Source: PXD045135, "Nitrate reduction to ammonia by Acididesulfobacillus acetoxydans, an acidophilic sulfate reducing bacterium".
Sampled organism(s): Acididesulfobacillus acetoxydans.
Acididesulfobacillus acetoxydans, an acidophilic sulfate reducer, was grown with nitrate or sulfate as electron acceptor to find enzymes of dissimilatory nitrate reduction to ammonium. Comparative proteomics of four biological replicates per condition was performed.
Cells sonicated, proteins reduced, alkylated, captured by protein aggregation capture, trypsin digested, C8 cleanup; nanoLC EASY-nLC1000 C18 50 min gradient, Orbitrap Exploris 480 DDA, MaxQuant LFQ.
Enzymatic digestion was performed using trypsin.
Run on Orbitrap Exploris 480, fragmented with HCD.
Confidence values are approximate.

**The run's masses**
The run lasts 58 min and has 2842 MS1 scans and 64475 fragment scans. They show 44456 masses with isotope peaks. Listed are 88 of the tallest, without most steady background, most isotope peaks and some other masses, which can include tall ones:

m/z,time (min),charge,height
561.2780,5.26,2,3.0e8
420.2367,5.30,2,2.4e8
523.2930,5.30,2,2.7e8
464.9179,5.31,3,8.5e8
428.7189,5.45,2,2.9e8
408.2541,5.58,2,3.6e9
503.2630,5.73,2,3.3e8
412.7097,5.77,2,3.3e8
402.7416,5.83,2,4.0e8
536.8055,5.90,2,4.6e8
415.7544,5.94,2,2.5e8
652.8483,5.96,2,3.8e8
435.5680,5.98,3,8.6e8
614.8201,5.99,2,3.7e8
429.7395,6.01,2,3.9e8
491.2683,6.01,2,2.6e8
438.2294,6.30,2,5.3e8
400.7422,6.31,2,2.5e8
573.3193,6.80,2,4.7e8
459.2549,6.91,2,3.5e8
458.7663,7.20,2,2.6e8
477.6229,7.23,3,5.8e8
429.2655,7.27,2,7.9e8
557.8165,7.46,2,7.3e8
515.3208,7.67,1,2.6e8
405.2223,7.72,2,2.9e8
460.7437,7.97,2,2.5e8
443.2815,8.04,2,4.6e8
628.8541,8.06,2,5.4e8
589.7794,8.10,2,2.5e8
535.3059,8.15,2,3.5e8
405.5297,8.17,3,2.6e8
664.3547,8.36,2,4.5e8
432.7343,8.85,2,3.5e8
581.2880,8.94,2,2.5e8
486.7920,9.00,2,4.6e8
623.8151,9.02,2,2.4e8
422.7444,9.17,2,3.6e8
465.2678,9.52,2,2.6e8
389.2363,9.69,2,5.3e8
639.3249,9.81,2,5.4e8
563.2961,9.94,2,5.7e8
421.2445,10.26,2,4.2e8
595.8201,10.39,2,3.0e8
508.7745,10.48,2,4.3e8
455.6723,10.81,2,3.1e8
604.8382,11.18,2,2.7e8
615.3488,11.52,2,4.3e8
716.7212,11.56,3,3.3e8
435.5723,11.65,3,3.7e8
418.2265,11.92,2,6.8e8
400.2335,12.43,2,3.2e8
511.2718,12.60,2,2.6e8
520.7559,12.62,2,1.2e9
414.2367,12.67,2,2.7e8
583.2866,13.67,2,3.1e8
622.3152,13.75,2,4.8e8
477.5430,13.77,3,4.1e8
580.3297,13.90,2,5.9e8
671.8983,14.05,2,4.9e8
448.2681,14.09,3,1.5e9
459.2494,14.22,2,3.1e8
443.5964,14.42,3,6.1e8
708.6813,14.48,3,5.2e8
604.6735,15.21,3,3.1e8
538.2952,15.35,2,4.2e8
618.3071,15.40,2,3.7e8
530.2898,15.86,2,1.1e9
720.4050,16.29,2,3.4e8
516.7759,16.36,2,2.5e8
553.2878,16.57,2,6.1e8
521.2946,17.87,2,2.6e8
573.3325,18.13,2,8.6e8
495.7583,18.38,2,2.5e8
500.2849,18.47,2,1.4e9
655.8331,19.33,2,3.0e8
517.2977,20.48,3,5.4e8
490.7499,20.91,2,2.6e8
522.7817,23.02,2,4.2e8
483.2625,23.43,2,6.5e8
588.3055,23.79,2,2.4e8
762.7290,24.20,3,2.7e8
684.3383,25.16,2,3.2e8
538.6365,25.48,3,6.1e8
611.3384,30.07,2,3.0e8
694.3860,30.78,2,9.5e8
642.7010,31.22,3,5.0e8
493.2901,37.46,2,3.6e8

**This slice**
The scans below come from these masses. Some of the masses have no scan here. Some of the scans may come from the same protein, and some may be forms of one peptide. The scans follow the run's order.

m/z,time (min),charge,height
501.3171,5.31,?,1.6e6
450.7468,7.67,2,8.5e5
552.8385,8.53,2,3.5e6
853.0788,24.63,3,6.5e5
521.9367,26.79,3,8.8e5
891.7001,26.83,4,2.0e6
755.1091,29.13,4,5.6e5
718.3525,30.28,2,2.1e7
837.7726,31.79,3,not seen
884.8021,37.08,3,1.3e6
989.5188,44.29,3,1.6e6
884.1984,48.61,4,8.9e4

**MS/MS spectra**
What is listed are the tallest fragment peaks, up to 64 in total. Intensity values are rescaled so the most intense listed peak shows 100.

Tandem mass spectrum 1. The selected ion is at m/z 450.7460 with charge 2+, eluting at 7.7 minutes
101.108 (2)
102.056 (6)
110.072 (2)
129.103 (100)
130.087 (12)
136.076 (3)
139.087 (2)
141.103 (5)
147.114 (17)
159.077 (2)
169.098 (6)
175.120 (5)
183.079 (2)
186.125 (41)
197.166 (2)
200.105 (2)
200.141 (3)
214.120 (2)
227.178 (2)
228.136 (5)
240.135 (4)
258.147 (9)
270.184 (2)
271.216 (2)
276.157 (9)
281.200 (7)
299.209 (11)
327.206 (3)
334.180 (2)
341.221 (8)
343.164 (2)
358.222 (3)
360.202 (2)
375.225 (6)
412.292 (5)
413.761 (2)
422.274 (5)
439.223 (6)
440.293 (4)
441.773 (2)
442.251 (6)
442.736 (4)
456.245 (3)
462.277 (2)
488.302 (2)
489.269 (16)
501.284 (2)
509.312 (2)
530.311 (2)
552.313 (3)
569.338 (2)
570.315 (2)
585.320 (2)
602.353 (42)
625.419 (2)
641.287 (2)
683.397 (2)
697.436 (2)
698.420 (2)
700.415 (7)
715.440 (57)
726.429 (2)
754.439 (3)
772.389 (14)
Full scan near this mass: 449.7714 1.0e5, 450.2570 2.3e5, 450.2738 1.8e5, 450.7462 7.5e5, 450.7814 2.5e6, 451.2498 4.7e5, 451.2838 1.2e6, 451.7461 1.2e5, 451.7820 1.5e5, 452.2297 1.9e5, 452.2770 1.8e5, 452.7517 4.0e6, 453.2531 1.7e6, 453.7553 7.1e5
Rank 1: KGYIYEK [99%]
From: Arginine--tRNA ligase (argS, A0A8S0W6D8)
Ions assigned:
101.108 (2) = a_1
102.056 (6) = imm E
110.072 (2) = ?
129.103 (100) = y_1-H2O
130.087 (12) = y_1-NH3
136.076 (3) = imm Y
139.087 (2) = ?
141.103 (5) = ?
147.114 (17) = y_1
159.077 (2) = ?
169.098 (6) = b_2-NH3
175.120 (5) = ?
183.079 (2) = ?
186.125 (41) = b_2
197.166 (2) = ?
200.105 (2) = ?
200.141 (3) = ?
214.120 (2) = ?
227.178 (2) = ?
228.136 (5) = ?
240.135 (4) = ?
258.147 (9) = y_2-H2O
270.184 (2) = ?
271.216 (2) = ?
276.157 (9) = y_2
281.200 (7) = ?
299.209 (11) = ?
327.206 (3) = ?
334.180 (2) = internal GYI
341.221 (8) = ?
343.164 (2) = ?
358.222 (3) = ?
360.202 (2) = ?
375.225 (6) = ?
412.292 (5) = ?
413.761 (2) = ?
422.274 (5) = ?
439.223 (6) = y_3
440.293 (4) = ?
441.773 (2) = ?
442.251 (6) = ?
442.736 (4) = ?
456.245 (3) = ?
462.277 (2) = b_4
488.302 (2) = ?
489.269 (16) = ?
501.284 (2) = ?
509.312 (2) = ?
530.311 (2) = ?
552.313 (3) = y_4
569.338 (2) = ?
570.315 (2) = ?
585.320 (2) = ?
602.353 (42) = ?
625.419 (2) = ?
641.287 (2) = ?
683.397 (2) = ?
697.436 (2) = ?
698.420 (2) = ?
700.415 (7) = ?
715.440 (57) = ?
726.429 (2) = ?
754.439 (3) = ?
772.389 (14) = y_6
Probable second peptide in the scan: GKILNVEK/2 at m/z 450.78, with 299.209 b_3; 375.225 y_3; 412.292 b_4; 489.269 y_4; 602.353 y_5; 715.440 y_6

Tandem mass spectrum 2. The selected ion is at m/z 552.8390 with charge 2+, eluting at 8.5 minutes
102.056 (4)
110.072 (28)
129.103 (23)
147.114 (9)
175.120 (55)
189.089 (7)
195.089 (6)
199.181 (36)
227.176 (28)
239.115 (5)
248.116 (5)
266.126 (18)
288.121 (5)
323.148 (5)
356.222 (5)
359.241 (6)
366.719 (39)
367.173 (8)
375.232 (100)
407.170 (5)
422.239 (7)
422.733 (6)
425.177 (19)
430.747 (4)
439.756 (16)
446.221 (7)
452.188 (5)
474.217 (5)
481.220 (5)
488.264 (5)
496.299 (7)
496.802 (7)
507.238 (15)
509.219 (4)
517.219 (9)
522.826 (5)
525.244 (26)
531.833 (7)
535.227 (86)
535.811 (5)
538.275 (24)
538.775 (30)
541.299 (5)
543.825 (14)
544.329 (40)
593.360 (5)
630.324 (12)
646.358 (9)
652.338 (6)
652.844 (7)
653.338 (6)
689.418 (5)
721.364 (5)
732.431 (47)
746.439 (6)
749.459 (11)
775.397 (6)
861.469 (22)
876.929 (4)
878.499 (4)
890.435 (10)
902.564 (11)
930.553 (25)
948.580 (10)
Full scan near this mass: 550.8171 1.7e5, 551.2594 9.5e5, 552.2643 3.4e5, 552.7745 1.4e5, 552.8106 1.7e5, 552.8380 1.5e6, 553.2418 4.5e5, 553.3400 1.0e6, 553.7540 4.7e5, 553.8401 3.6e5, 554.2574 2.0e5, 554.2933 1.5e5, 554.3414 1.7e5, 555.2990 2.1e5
Rank 1: LLEPHRLAR [98%]
From: Arginine--tRNA ligase (argS, A0A8S0W6D8)
Ions assigned:
102.056 (4) = imm E
110.072 (28) = imm H
129.103 (23) = ?
147.114 (9) = ?
175.120 (55) = y_1
189.089 (7) = ?
195.089 (6) = ?
199.181 (36) = a_2
227.176 (28) = b_2
239.115 (5) = ?
248.116 (5) = ?
266.126 (18) = ?
288.121 (5) = ?
323.148 (5) = ?
356.222 (5) = b_3
359.241 (6) = y_3
366.719 (39) = y_6-NH3++
367.173 (8) = ?
375.232 (100) = y_6++
407.170 (5) = ?
422.239 (7) = ?
422.733 (6) = ?
425.177 (19) = ?
430.747 (4) = y_7-H2O++
439.756 (16) = y_7++
446.221 (7) = ?
452.188 (5) = ?
474.217 (5) = ?
481.220 (5) = ?
488.264 (5) = ?
496.299 (7) = y_8++
496.802 (7) = y_8++ isotope
507.238 (15) = ?
509.219 (4) = ?
517.219 (9) = ?
522.826 (5) = ?
525.244 (26) = ?
531.833 (7) = ?
535.227 (86) = ?
535.811 (5) = ?
538.275 (24) = ?
538.775 (30) = ?
541.299 (5) = ?
543.825 (14) = precursor-H2O++
544.329 (40) = precursor-NH3++
593.360 (5) = ?
630.324 (12) = ?
646.358 (9) = ?
652.338 (6) = ?
652.844 (7) = ?
653.338 (6) = ?
689.418 (5) = ?
721.364 (5) = ?
732.431 (47) = y_6-NH3
746.439 (6) = b_6
749.459 (11) = y_6
775.397 (6) = ?
861.469 (22) = y_7-NH3
876.929 (4) = ?
878.499 (4) = y_7
890.435 (10) = ?
902.564 (11) = a_8
930.553 (25) = b_8
948.580 (10) = ?

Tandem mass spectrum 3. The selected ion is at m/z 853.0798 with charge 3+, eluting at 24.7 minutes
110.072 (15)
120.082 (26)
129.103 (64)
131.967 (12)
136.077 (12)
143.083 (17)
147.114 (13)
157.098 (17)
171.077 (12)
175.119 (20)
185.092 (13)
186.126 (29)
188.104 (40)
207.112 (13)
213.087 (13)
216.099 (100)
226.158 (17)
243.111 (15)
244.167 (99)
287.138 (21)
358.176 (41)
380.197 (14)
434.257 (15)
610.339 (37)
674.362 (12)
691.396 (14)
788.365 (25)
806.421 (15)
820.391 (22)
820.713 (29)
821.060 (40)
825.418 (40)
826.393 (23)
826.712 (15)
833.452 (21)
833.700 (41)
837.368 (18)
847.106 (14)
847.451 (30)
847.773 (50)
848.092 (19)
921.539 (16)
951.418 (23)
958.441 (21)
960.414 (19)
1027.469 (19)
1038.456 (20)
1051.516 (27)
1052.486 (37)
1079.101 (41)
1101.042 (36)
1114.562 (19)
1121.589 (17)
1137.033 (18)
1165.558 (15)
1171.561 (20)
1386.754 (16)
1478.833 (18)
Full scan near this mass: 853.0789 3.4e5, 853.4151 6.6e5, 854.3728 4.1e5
Rank 1: NTAAVGKPQM(+15.99)GGTYLTYWQDDPK [90%]
From: Periplasmic oligopeptide-binding protein (DEACI_1014, A0A8S0WWL1)
Ions assigned:
110.072 (15) = ?
120.082 (26) = ?
129.103 (64) = y_1-H2O
131.967 (12) = ?
136.077 (12) = imm Y
143.083 (17) = ?
147.114 (13) = y_1
157.098 (17) = ?
171.077 (12) = ?
175.119 (20) = ?
185.092 (13) = ?
186.126 (29) = ?
188.104 (40) = a_2
207.112 (13) = ?
213.087 (13) = ?
216.099 (100) = b_2
226.158 (17) = y_2-H2O
243.111 (15) = ?
244.167 (99) = y_2
287.138 (21) = b_3
358.176 (41) = b_4
380.197 (14) = ?
434.257 (15) = ?
610.339 (37) = ?
674.362 (12) = ?
691.396 (14) = ?
788.365 (25) = y_6
806.421 (15) = ?
820.391 (22) = ?
820.713 (29) = ?
821.060 (40) = ?
825.418 (40) = ?
826.393 (23) = ?
826.712 (15) = ?
833.452 (21) = ?
833.700 (41) = ?
837.368 (18) = y_14-NH3++
847.106 (14) = ?
847.451 (30) = ?
847.773 (50) = ?
848.092 (19) = ?
921.539 (16) = ?
951.418 (23) = y_7
958.441 (21) = y_16++
960.414 (19) = ?
1027.469 (19) = ?
1038.456 (20) = ?
1051.516 (27) = ?
1052.486 (37) = y_8
1079.101 (41) = ?
1101.042 (36) = ?
1114.562 (19) = ?
1121.589 (17) = ?
1137.033 (18) = ?
1165.558 (15) = y_9
1171.561 (20) = y_21++
1386.754 (16) = ?
1478.833 (18) = ?

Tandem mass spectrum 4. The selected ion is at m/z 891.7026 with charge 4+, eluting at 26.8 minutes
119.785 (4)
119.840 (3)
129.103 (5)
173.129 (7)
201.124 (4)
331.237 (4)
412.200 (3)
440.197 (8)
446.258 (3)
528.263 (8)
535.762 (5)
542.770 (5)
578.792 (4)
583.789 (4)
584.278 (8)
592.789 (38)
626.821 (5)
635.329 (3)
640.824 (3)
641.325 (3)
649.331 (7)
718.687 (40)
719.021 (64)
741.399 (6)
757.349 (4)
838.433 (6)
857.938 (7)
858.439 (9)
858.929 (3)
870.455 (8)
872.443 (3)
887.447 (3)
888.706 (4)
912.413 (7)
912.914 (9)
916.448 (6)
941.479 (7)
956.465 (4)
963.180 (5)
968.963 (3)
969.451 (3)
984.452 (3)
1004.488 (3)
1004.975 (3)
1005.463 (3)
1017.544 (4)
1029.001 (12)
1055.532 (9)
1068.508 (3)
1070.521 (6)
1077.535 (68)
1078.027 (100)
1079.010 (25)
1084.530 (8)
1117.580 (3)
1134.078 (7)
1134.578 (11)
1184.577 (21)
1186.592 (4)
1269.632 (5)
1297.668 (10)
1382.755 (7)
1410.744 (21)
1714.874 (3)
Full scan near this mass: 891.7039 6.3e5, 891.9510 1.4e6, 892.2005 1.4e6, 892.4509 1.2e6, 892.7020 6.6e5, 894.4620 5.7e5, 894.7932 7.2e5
Rank 1: TVNNRGVEANEILPPNMPGYKANPAGYSYDLAK [90%]
From: Periplasmic oligopeptide-binding protein (DEACI_1014, A0A8S0WWL1)
Ions assigned:
119.785 (4) = ?
119.840 (3) = ?
129.103 (5) = y_1-H2O
173.129 (7) = a_2
201.124 (4) = b_2
331.237 (4) = y_3
412.200 (3) = ?
440.197 (8) = internal PPNM
446.258 (3) = y_4
528.263 (8) = b_10++
535.762 (5) = ?
542.770 (5) = y_10++
578.792 (4) = ?
583.789 (4) = b_11-H2O++
584.278 (8) = b_11-NH3++
592.789 (38) = b_11++
626.821 (5) = ?
635.329 (3) = ?
640.824 (3) = b_12-NH3++
641.325 (3) = b_12-NH3++ isotope
649.331 (7) = b_12++
718.687 (40) = y_20+++
719.021 (64) = y_20+++ isotope
741.399 (6) = b_7
757.349 (4) = ?
838.433 (6) = ?
857.938 (7) = y_16++
858.439 (9) = y_16++ isotope
858.929 (3) = ?
870.455 (8) = b_8
872.443 (3) = ?
887.447 (3) = precursor-NH3++++
888.706 (4) = ?
912.413 (7) = ?
912.914 (9) = ?
916.448 (6) = y_8
941.479 (7) = b_9
956.465 (4) = ?
963.180 (5) = ?
968.963 (3) = ?
969.451 (3) = y_9-H2O
984.452 (3) = ?
1004.488 (3) = ?
1004.975 (3) = ?
1005.463 (3) = ?
1017.544 (4) = ?
1029.001 (12) = y_19++
1055.532 (9) = b_10
1068.508 (3) = y_20-H2O++
1070.521 (6) = ?
1077.535 (68) = y_20++
1078.027 (100) = y_20++ isotope
1079.010 (25) = ?
1084.530 (8) = y_10
1117.580 (3) = ?
1134.078 (7) = y_21++
1134.578 (11) = y_21++ isotope
1184.577 (21) = b_11
1186.592 (4) = ?
1269.632 (5) = y_12
1297.668 (10) = b_12
1382.755 (7) = a_13
1410.744 (21) = b_13
1714.874 (3) = y_16

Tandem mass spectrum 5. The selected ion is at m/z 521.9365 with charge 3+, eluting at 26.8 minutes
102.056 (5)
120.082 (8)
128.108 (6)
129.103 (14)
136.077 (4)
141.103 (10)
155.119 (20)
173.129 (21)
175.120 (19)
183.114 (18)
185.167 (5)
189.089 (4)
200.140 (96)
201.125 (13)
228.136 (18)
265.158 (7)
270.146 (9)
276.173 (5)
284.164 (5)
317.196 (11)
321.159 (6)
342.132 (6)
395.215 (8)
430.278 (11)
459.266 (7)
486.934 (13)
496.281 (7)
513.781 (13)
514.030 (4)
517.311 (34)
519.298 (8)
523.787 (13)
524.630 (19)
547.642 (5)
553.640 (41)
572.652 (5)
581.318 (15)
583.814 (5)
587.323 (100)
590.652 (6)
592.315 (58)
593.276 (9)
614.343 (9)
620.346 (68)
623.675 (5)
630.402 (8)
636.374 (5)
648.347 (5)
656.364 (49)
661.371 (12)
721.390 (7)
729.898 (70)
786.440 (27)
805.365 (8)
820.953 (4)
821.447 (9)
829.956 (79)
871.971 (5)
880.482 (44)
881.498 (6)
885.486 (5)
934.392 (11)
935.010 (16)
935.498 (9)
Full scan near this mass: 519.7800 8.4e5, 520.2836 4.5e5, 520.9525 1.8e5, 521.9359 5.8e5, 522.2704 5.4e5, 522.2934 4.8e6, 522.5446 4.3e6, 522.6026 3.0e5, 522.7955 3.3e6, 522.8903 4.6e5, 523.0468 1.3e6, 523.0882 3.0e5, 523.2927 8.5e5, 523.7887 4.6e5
Rank 1: KMADFPDEISLAAR [90%]
From: Arginine--tRNA ligase (argS, A0A8S0W6D8)
Ions assigned:
102.056 (5) = imm E
120.082 (8) = imm F
128.108 (6) = ?
129.103 (14) = ?
136.077 (4) = ?
141.103 (10) = ?
155.119 (20) = ?
173.129 (21) = ?
175.120 (19) = y_1
183.114 (18) = ?
185.167 (5) = ?
189.089 (4) = ?
200.140 (96) = ?
201.125 (13) = ?
228.136 (18) = ?
265.158 (7) = ?
270.146 (9) = ?
276.173 (5) = ?
284.164 (5) = ?
317.196 (11) = y_3
321.159 (6) = ?
342.132 (6) = ?
395.215 (8) = ?
430.278 (11) = y_4
459.266 (7) = ?
486.934 (13) = ?
496.281 (7) = ?
513.781 (13) = ?
514.030 (4) = ?
517.311 (34) = y_5
519.298 (8) = ?
523.787 (13) = ?
524.630 (19) = ?
547.642 (5) = ?
553.640 (41) = ?
572.652 (5) = ?
581.318 (15) = ?
583.814 (5) = ?
587.323 (100) = ?
590.652 (6) = ?
592.315 (58) = ?
593.276 (9) = b_5
614.343 (9) = ?
620.346 (68) = ?
623.675 (5) = ?
630.402 (8) = y_6
636.374 (5) = ?
648.347 (5) = ?
656.364 (49) = ?
661.371 (12) = ?
721.390 (7) = ?
729.898 (70) = ?
786.440 (27) = ?
805.365 (8) = b_7
820.953 (4) = ?
821.447 (9) = ?
829.956 (79) = ?
871.971 (5) = ?
880.482 (44) = ?
881.498 (6) = ?
885.486 (5) = ?
934.392 (11) = b_8
935.010 (16) = ?
935.498 (9) = ?

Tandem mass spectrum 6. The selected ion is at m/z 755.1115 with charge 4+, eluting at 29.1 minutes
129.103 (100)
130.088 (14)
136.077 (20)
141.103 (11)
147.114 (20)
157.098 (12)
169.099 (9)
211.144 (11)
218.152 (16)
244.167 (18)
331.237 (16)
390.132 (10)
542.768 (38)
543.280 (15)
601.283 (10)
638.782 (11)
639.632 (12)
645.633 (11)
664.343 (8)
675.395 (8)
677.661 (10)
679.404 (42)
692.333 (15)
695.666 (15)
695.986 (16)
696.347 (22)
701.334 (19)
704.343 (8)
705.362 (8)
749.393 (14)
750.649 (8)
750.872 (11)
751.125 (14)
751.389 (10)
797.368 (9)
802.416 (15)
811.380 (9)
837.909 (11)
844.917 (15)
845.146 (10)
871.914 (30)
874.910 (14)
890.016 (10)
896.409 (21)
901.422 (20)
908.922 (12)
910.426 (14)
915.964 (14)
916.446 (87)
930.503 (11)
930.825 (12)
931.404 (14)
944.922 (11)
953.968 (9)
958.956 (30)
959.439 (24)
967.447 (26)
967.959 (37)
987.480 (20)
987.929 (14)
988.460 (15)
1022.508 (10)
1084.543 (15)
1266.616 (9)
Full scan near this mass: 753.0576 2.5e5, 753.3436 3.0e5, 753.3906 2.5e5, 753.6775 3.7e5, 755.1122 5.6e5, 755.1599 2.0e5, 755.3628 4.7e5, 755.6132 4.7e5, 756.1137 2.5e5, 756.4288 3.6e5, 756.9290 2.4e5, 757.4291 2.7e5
Rank 1: GVEANEILPPNMPGYKANPAGYSYDLAK with a calcium ion in place of two protons (+37.947 Da) (unlocalised) [40%]; alternatively something else [60%]
From: Periplasmic oligopeptide-binding protein (DEACI_1014, A0A8S0WWL1), if the peptide is right
Ions assigned:
129.103 (100) = a_2
130.088 (14) = y_1-NH3
136.077 (20) = imm Y
141.103 (11) = internal PA-CO
147.114 (20) = y_1
157.098 (12) = b_2
169.099 (9) = internal PA
211.144 (11) = internal LP
218.152 (16) = y_2
244.167 (18) = ?
331.237 (16) = y_3
390.132 (10) = ?
542.768 (38) = y_10++
543.280 (15) = ?
601.283 (10) = ?
638.782 (11) = ?
639.632 (12) = ?
645.633 (11) = ?
664.343 (8) = ?
675.395 (8) = ?
677.661 (10) = ?
679.404 (42) = ?
692.333 (15) = ?
695.666 (15) = ?
695.986 (16) = ?
696.347 (22) = y_6
701.334 (19) = ?
704.343 (8) = ?
705.362 (8) = ?
749.393 (14) = ?
750.649 (8) = ?
750.872 (11) = ?
751.125 (14) = ?
751.389 (10) = ?
797.368 (9) = ?
802.416 (15) = ?
811.380 (9) = ?
837.909 (11) = ?
844.917 (15) = ?
845.146 (10) = ?
871.914 (30) = ?
874.910 (14) = b_16++
890.016 (10) = ?
896.409 (21) = ?
901.422 (20) = b_17-H2O++
908.922 (12) = ?
910.426 (14) = b_17++
915.964 (14) = ?
916.446 (87) = y_8
930.503 (11) = ?
930.825 (12) = ?
931.404 (14) = ?
944.922 (11) = ?
953.968 (9) = ?
958.956 (30) = ?
959.439 (24) = ?
967.447 (26) = b_18++
967.959 (37) = ?
987.480 (20) = y_9
987.929 (14) = ?
988.460 (15) = ?
1022.508 (10) = ?
1084.543 (15) = y_10
1266.616 (9) = ?

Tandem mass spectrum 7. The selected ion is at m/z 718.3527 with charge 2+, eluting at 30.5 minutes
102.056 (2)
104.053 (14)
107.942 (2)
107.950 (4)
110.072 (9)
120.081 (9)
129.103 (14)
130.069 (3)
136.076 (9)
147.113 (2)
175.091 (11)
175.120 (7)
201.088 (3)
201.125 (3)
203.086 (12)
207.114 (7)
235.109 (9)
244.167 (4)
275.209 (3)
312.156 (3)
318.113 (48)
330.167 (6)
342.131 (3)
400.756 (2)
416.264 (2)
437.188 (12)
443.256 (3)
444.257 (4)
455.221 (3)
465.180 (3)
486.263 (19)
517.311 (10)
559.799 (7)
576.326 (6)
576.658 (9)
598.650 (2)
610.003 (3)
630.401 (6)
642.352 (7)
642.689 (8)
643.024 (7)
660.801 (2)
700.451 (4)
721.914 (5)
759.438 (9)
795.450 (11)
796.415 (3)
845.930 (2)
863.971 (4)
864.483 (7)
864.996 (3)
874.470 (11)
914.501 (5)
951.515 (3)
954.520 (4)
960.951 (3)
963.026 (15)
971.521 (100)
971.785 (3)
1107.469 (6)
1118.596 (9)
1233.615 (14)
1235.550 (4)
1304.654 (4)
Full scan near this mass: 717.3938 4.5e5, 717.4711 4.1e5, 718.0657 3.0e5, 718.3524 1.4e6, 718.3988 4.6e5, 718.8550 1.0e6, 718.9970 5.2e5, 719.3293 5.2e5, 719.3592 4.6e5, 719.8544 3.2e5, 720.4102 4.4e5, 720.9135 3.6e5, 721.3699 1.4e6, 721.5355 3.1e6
Relative to scan 5, the neutral mass is about 128.10 Da lighter. The peaks in common include that scan's y_1, y_5 and y_6. Shifted by that mass: that scan's b_5 to 465.180 (b_4 here).
Rank 1: MADFPDEISLAAR [99%]
From: Arginine--tRNA ligase (argS, A0A8S0W6D8)
Ions assigned:
102.056 (2) = imm E
104.053 (14) = imm M
107.942 (2) = ?
107.950 (4) = ?
110.072 (9) = ?
120.081 (9) = imm F
129.103 (14) = ?
130.069 (3) = ?
136.076 (9) = ?
147.113 (2) = ?
175.091 (11) = a_2
175.120 (7) = y_1
201.088 (3) = ?
201.125 (3) = internal IS
203.086 (12) = b_2
207.114 (7) = ?
235.109 (9) = ?
244.167 (4) = ?
275.209 (3) = ?
312.156 (3) = internal EIS-H2O
318.113 (48) = b_3
330.167 (6) = internal EIS
342.131 (3) = internal PDE
400.756 (2) = ?
416.264 (2) = ?
437.188 (12) = a_4
443.256 (3) = ?
444.257 (4) = ?
455.221 (3) = ?
465.180 (3) = b_4
486.263 (19) = y_9++
517.311 (10) = y_5
559.799 (7) = y_10++
576.326 (6) = ?
576.658 (9) = ?
598.650 (2) = ?
610.003 (3) = ?
630.401 (6) = y_6
642.352 (7) = ?
642.689 (8) = ?
643.024 (7) = ?
660.801 (2) = ?
700.451 (4) = ?
721.914 (5) = ?
759.438 (9) = y_7
795.450 (11) = ?
796.415 (3) = ?
845.930 (2) = ?
863.971 (4) = ?
864.483 (7) = ?
864.996 (3) = ?
874.470 (11) = y_8
914.501 (5) = ?
951.515 (3) = ?
954.520 (4) = ?
960.951 (3) = ?
963.026 (15) = ?
971.521 (100) = y_9
971.785 (3) = ?
1107.469 (6) = ?
1118.596 (9) = y_10
1233.615 (14) = y_11
1235.550 (4) = ?
1304.654 (4) = y_12

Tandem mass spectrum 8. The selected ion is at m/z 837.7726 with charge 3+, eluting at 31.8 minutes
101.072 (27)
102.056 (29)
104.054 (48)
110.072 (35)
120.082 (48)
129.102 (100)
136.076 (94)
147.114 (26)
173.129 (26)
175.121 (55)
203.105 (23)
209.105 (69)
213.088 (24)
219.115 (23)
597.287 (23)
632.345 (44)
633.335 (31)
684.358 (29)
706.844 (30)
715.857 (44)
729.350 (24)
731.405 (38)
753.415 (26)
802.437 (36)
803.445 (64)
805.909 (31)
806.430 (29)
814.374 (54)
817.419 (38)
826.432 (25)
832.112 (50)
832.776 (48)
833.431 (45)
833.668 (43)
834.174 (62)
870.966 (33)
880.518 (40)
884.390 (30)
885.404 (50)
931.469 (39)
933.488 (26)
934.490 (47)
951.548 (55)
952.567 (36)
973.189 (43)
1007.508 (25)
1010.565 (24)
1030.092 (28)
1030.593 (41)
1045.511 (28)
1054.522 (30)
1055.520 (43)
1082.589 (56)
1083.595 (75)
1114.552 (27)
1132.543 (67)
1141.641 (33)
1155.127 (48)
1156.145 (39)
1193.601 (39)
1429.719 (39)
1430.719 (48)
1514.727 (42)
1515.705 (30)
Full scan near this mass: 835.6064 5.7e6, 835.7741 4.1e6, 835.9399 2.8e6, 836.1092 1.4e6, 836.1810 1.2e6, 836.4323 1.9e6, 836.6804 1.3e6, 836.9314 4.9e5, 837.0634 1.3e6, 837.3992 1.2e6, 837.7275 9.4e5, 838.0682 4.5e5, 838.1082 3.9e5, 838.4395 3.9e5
Rank 1: KIIPDLAEAMPTVSNNGTTYTFK [90%]
From: Periplasmic oligopeptide-binding protein (DEACI_1014, A0A8S0WWL1)
Ions assigned:
101.072 (27) = ?
102.056 (29) = imm E
104.054 (48) = imm M
110.072 (35) = ?
120.082 (48) = imm F
129.102 (100) = y_1-H2O
136.076 (94) = imm Y
147.114 (26) = y_1
173.129 (26) = ?
175.121 (55) = ?
203.105 (23) = ?
209.105 (69) = ?
213.088 (24) = ?
219.115 (23) = ?
597.287 (23) = ?
632.345 (44) = b_12-NH3++
633.335 (31) = ?
684.358 (29) = ?
706.844 (30) = y_13-NH3++
715.857 (44) = ?
729.350 (24) = ?
731.405 (38) = ?
753.415 (26) = ?
802.437 (36) = ?
803.445 (64) = ?
805.909 (31) = ?
806.430 (29) = ?
814.374 (54) = ?
817.419 (38) = y_7
826.432 (25) = ?
832.112 (50) = precursor-NH3+++
832.776 (48) = ?
833.431 (45) = ?
833.668 (43) = ?
834.174 (62) = ?
870.966 (33) = ?
880.518 (40) = b_8
884.390 (30) = ?
885.404 (50) = ?
931.469 (39) = y_8
933.488 (26) = ?
934.490 (47) = ?
951.548 (55) = b_9
952.567 (36) = ?
973.189 (43) = ?
1007.508 (25) = ?
1010.565 (24) = ?
1030.092 (28) = ?
1030.593 (41) = ?
1045.511 (28) = y_9
1054.522 (30) = ?
1055.520 (43) = ?
1082.589 (56) = b_10
1083.595 (75) = b_10 isotope
1114.552 (27) = y_10-H2O
1132.543 (67) = y_10
1141.641 (33) = ?
1155.127 (48) = ?
1156.145 (39) = ?
1193.601 (39) = ?
1429.719 (39) = y_13
1430.719 (48) = y_13 isotope
1514.727 (42) = ?
1515.705 (30) = ?

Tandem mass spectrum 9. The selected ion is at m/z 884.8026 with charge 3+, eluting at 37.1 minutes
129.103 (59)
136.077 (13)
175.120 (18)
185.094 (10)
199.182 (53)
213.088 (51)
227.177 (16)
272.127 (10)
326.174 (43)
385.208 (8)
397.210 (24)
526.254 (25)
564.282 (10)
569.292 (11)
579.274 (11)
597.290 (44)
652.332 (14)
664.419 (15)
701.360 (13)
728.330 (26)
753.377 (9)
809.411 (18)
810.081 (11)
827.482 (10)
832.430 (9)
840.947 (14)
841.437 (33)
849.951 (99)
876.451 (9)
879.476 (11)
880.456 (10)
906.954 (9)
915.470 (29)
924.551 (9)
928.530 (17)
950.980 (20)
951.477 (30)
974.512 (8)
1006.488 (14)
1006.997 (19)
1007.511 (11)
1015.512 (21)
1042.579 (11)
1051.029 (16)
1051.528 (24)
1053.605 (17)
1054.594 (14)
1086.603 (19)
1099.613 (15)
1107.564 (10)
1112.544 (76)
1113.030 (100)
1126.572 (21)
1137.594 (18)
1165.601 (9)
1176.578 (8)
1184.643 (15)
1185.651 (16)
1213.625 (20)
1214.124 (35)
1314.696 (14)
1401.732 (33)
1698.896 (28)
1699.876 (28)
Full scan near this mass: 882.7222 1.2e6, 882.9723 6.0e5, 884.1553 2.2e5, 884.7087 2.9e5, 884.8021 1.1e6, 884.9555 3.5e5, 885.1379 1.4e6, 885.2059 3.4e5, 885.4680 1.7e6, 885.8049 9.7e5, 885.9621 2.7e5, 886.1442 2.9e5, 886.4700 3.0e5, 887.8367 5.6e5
Rank 1: IIPDLAEAMPTVSNNGTTYTFKLR [99%]
From: Periplasmic oligopeptide-binding protein (DEACI_1014, A0A8S0WWL1)
Ions assigned:
129.103 (59) = ?
136.077 (13) = imm Y
175.120 (18) = y_1
185.094 (10) = ?
199.182 (53) = a_2
213.088 (51) = ?
227.177 (16) = b_2
272.127 (10) = internal AEA
326.174 (43) = internal IPD
385.208 (8) = internal LAEA
397.210 (24) = internal PDLA
526.254 (25) = internal PDLAE
564.282 (10) = ?
569.292 (11) = ?
579.274 (11) = ?
597.290 (44) = internal PDLAEA
652.332 (14) = ?
664.419 (15) = y_5
701.360 (13) = y_12++
728.330 (26) = ?
753.377 (9) = ?
809.411 (18) = y_22+++
810.081 (11) = ?
827.482 (10) = y_6
832.430 (9) = ?
840.947 (14) = y_15-H2O++
841.437 (33) = y_15-NH3++
849.951 (99) = y_15++
876.451 (9) = ?
879.476 (11) = ?
880.456 (10) = ?
906.954 (9) = y_16-NH3++
915.470 (29) = y_16++
924.551 (9) = ?
928.530 (17) = y_7
950.980 (20) = y_17++
951.477 (30) = y_17++ isotope
974.512 (8) = ?
1006.488 (14) = ?
1006.997 (19) = y_18-NH3++
1007.511 (11) = ?
1015.512 (21) = y_18++
1042.579 (11) = ?
1051.029 (16) = y_19++
1051.528 (24) = y_19++ isotope
1053.605 (17) = ?
1054.594 (14) = ?
1086.603 (19) = y_9
1099.613 (15) = ?
1107.564 (10) = y_20++
1112.544 (76) = ?
1113.030 (100) = ?
1126.572 (21) = ?
1137.594 (18) = ?
1165.601 (9) = ?
1176.578 (8) = ?
1184.643 (15) = ?
1185.651 (16) = ?
1213.625 (20) = y_22++
1214.124 (35) = y_22++ isotope
1314.696 (14) = y_11
1401.732 (33) = y_12
1698.896 (28) = y_15
1699.876 (28) = ?

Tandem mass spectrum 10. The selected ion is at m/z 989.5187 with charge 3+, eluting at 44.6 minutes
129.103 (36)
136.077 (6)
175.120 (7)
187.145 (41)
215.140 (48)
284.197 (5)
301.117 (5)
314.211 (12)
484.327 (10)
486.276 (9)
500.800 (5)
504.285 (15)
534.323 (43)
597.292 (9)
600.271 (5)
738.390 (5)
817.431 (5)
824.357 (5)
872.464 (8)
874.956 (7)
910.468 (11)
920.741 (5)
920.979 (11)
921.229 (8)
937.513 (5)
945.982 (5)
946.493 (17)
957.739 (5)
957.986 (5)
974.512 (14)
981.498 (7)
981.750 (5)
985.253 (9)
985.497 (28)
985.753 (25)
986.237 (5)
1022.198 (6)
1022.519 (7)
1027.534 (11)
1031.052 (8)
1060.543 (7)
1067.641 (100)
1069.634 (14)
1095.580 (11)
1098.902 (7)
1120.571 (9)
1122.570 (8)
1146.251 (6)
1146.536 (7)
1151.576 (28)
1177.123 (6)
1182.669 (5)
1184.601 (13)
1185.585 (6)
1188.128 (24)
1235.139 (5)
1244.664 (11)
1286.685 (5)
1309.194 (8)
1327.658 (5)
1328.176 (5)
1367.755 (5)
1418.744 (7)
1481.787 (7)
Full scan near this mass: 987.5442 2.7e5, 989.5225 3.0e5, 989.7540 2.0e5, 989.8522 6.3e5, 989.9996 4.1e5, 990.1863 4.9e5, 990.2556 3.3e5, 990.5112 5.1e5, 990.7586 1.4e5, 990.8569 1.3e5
Rank 1: TLVANDLWYFYVNNADPPFNKPLVR [99%]
From: Periplasmic oligopeptide-binding protein (DEACI_1014, A0A8S0WWL1)
Ions assigned:
129.103 (36) = ?
136.077 (6) = imm Y
175.120 (7) = y_1
187.145 (41) = a_2
215.140 (48) = b_2
284.197 (5) = internal LVA
301.117 (5) = internal AND
314.211 (12) = b_3
484.327 (10) = y_4
486.276 (9) = ?
500.800 (5) = ?
504.285 (15) = ?
534.323 (43) = y_9++
597.292 (9) = b_6-NH3
600.271 (5) = ?
738.390 (5) = ?
817.431 (5) = ?
824.357 (5) = ?
872.464 (8) = y_15++
874.956 (7) = ?
910.468 (11) = ?
920.741 (5) = ?
920.979 (11) = ?
921.229 (8) = ?
937.513 (5) = ?
945.982 (5) = ?
946.493 (17) = ?
957.739 (5) = ?
957.986 (5) = ?
974.512 (14) = ?
981.498 (7) = ?
981.750 (5) = ?
985.253 (9) = ?
985.497 (28) = ?
985.753 (25) = ?
986.237 (5) = ?
1022.198 (6) = ?
1022.519 (7) = ?
1027.534 (11) = y_17++
1031.052 (8) = ?
1060.543 (7) = ?
1067.641 (100) = y_9
1069.634 (14) = ?
1095.580 (11) = ?
1098.902 (7) = ?
1120.571 (9) = y_18++
1122.570 (8) = ?
1146.251 (6) = ?
1146.536 (7) = ?
1151.576 (28) = ?
1177.123 (6) = y_19++
1182.669 (5) = y_10
1184.601 (13) = ?
1185.585 (6) = ?
1188.128 (24) = ?
1235.139 (5) = ?
1244.664 (11) = ?
1286.685 (5) = ?
1309.194 (8) = ?
1327.658 (5) = ?
1328.176 (5) = ?
1367.755 (5) = y_12
1418.744 (7) = ?
1481.787 (7) = y_13

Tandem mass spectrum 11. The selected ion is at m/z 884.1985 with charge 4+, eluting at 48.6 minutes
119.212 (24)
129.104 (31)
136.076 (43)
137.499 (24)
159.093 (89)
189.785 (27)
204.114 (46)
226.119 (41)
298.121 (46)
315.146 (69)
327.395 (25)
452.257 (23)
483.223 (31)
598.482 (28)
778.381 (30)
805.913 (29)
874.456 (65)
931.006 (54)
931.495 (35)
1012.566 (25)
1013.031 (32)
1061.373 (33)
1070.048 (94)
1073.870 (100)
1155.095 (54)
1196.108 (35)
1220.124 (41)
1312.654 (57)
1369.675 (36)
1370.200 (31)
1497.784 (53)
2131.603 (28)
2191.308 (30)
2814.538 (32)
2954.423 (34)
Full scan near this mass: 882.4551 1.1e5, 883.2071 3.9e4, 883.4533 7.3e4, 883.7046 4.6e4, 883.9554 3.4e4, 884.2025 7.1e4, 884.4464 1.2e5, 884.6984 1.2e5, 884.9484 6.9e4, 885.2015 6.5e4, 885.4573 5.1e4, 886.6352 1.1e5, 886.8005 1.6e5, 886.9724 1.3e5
Rank 1: WQPQAADLGEEGIDYLSLMLVKGAKEEENSGR [60%]; alternatively something else [40%]
From: Precorrin-2 C(20)-methyltransferase domain protein (DEACI_2574, A0A8S0VXH3), if the peptide is right
Ions assigned:
119.212 (24) = ?
129.104 (31) = ?
136.076 (43) = imm Y
137.499 (24) = ?
159.093 (89) = imm W
189.785 (27) = ?
204.114 (46) = ?
226.119 (41) = internal QP
298.121 (46) = b_2-NH3
315.146 (69) = b_2
327.395 (25) = ?
452.257 (23) = ?
483.223 (31) = internal PQAAD
598.482 (28) = ?
778.381 (30) = ?
805.913 (29) = ?
874.456 (65) = y_16++
931.006 (54) = y_17++
931.495 (35) = ?
1012.566 (25) = ?
1013.031 (32) = ?
1061.373 (33) = ?
1070.048 (94) = y_19++
1073.870 (100) = y_30+++
1155.095 (54) = y_21++
1196.108 (35) = ?
1220.124 (41) = ?
1312.654 (57) = y_24++
1369.675 (36) = ?
1370.200 (31) = ?
1497.784 (53) = ?
2131.603 (28) = ?
2191.308 (30) = ?
2814.538 (32) = ?
2954.423 (34) = ?

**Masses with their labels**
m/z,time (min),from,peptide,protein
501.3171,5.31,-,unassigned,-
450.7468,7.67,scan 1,KGYIYEK,argS
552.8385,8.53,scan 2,LLEPHRLAR,argS
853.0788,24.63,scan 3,NTAAVGKPQM(+15.99)GGTYLTYWQDDPK,Periplasmic oligopeptide-binding protein (A0A8S0WWL1)
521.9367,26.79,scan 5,KMADFPDEISLAAR,argS
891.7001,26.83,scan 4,TVNNRGVEANEILPPNMPGYKANPAGYSYDLAK,Periplasmic oligopeptide-binding protein (A0A8S0WWL1)
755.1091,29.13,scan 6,"GVEANEILPPNMPGYKANPAGYSYDLAK, carrying a calcium ion in place of two protons (+37.947 Da) at an undetermined site (only a guess)","Periplasmic oligopeptide-binding protein (A0A8S0WWL1), if the peptide is right"
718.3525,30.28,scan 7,MADFPDEISLAAR,argS
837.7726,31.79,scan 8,KIIPDLAEAMPTVSNNGTTYTFK,Periplasmic oligopeptide-binding protein (A0A8S0WWL1)
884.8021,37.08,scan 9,IIPDLAEAMPTVSNNGTTYTFKLR,Periplasmic oligopeptide-binding protein (A0A8S0WWL1)
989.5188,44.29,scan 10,TLVANDLWYFYVNNADPPFNKPLVR,Periplasmic oligopeptide-binding protein (A0A8S0WWL1)
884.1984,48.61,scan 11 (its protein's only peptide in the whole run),WQPQAADLGEEGIDYLSLMLVKGAKEEENSGR (uncertain),"Precorrin-2 C(20)-methyltransferase domain protein (A0A8S0VXH3), if the peptide is right (rests on one peptide)"

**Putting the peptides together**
- Scans 1, 2, 5 and 7: 4 peptides of Arginine--tRNA ligase (argS, A0A8S0W6D8). These scans cover residues 285-291 and 484-506 of its 561 residues.
- Scans 3, 4, 8, 9 and 10: 5 peptides of Periplasmic oligopeptide-binding protein (DEACI_1014, A0A8S0WWL1). These scans cover residues 43-65, 97-121, 315-339 and 354-386 of its 569 residues. Scan 6 may belong here too.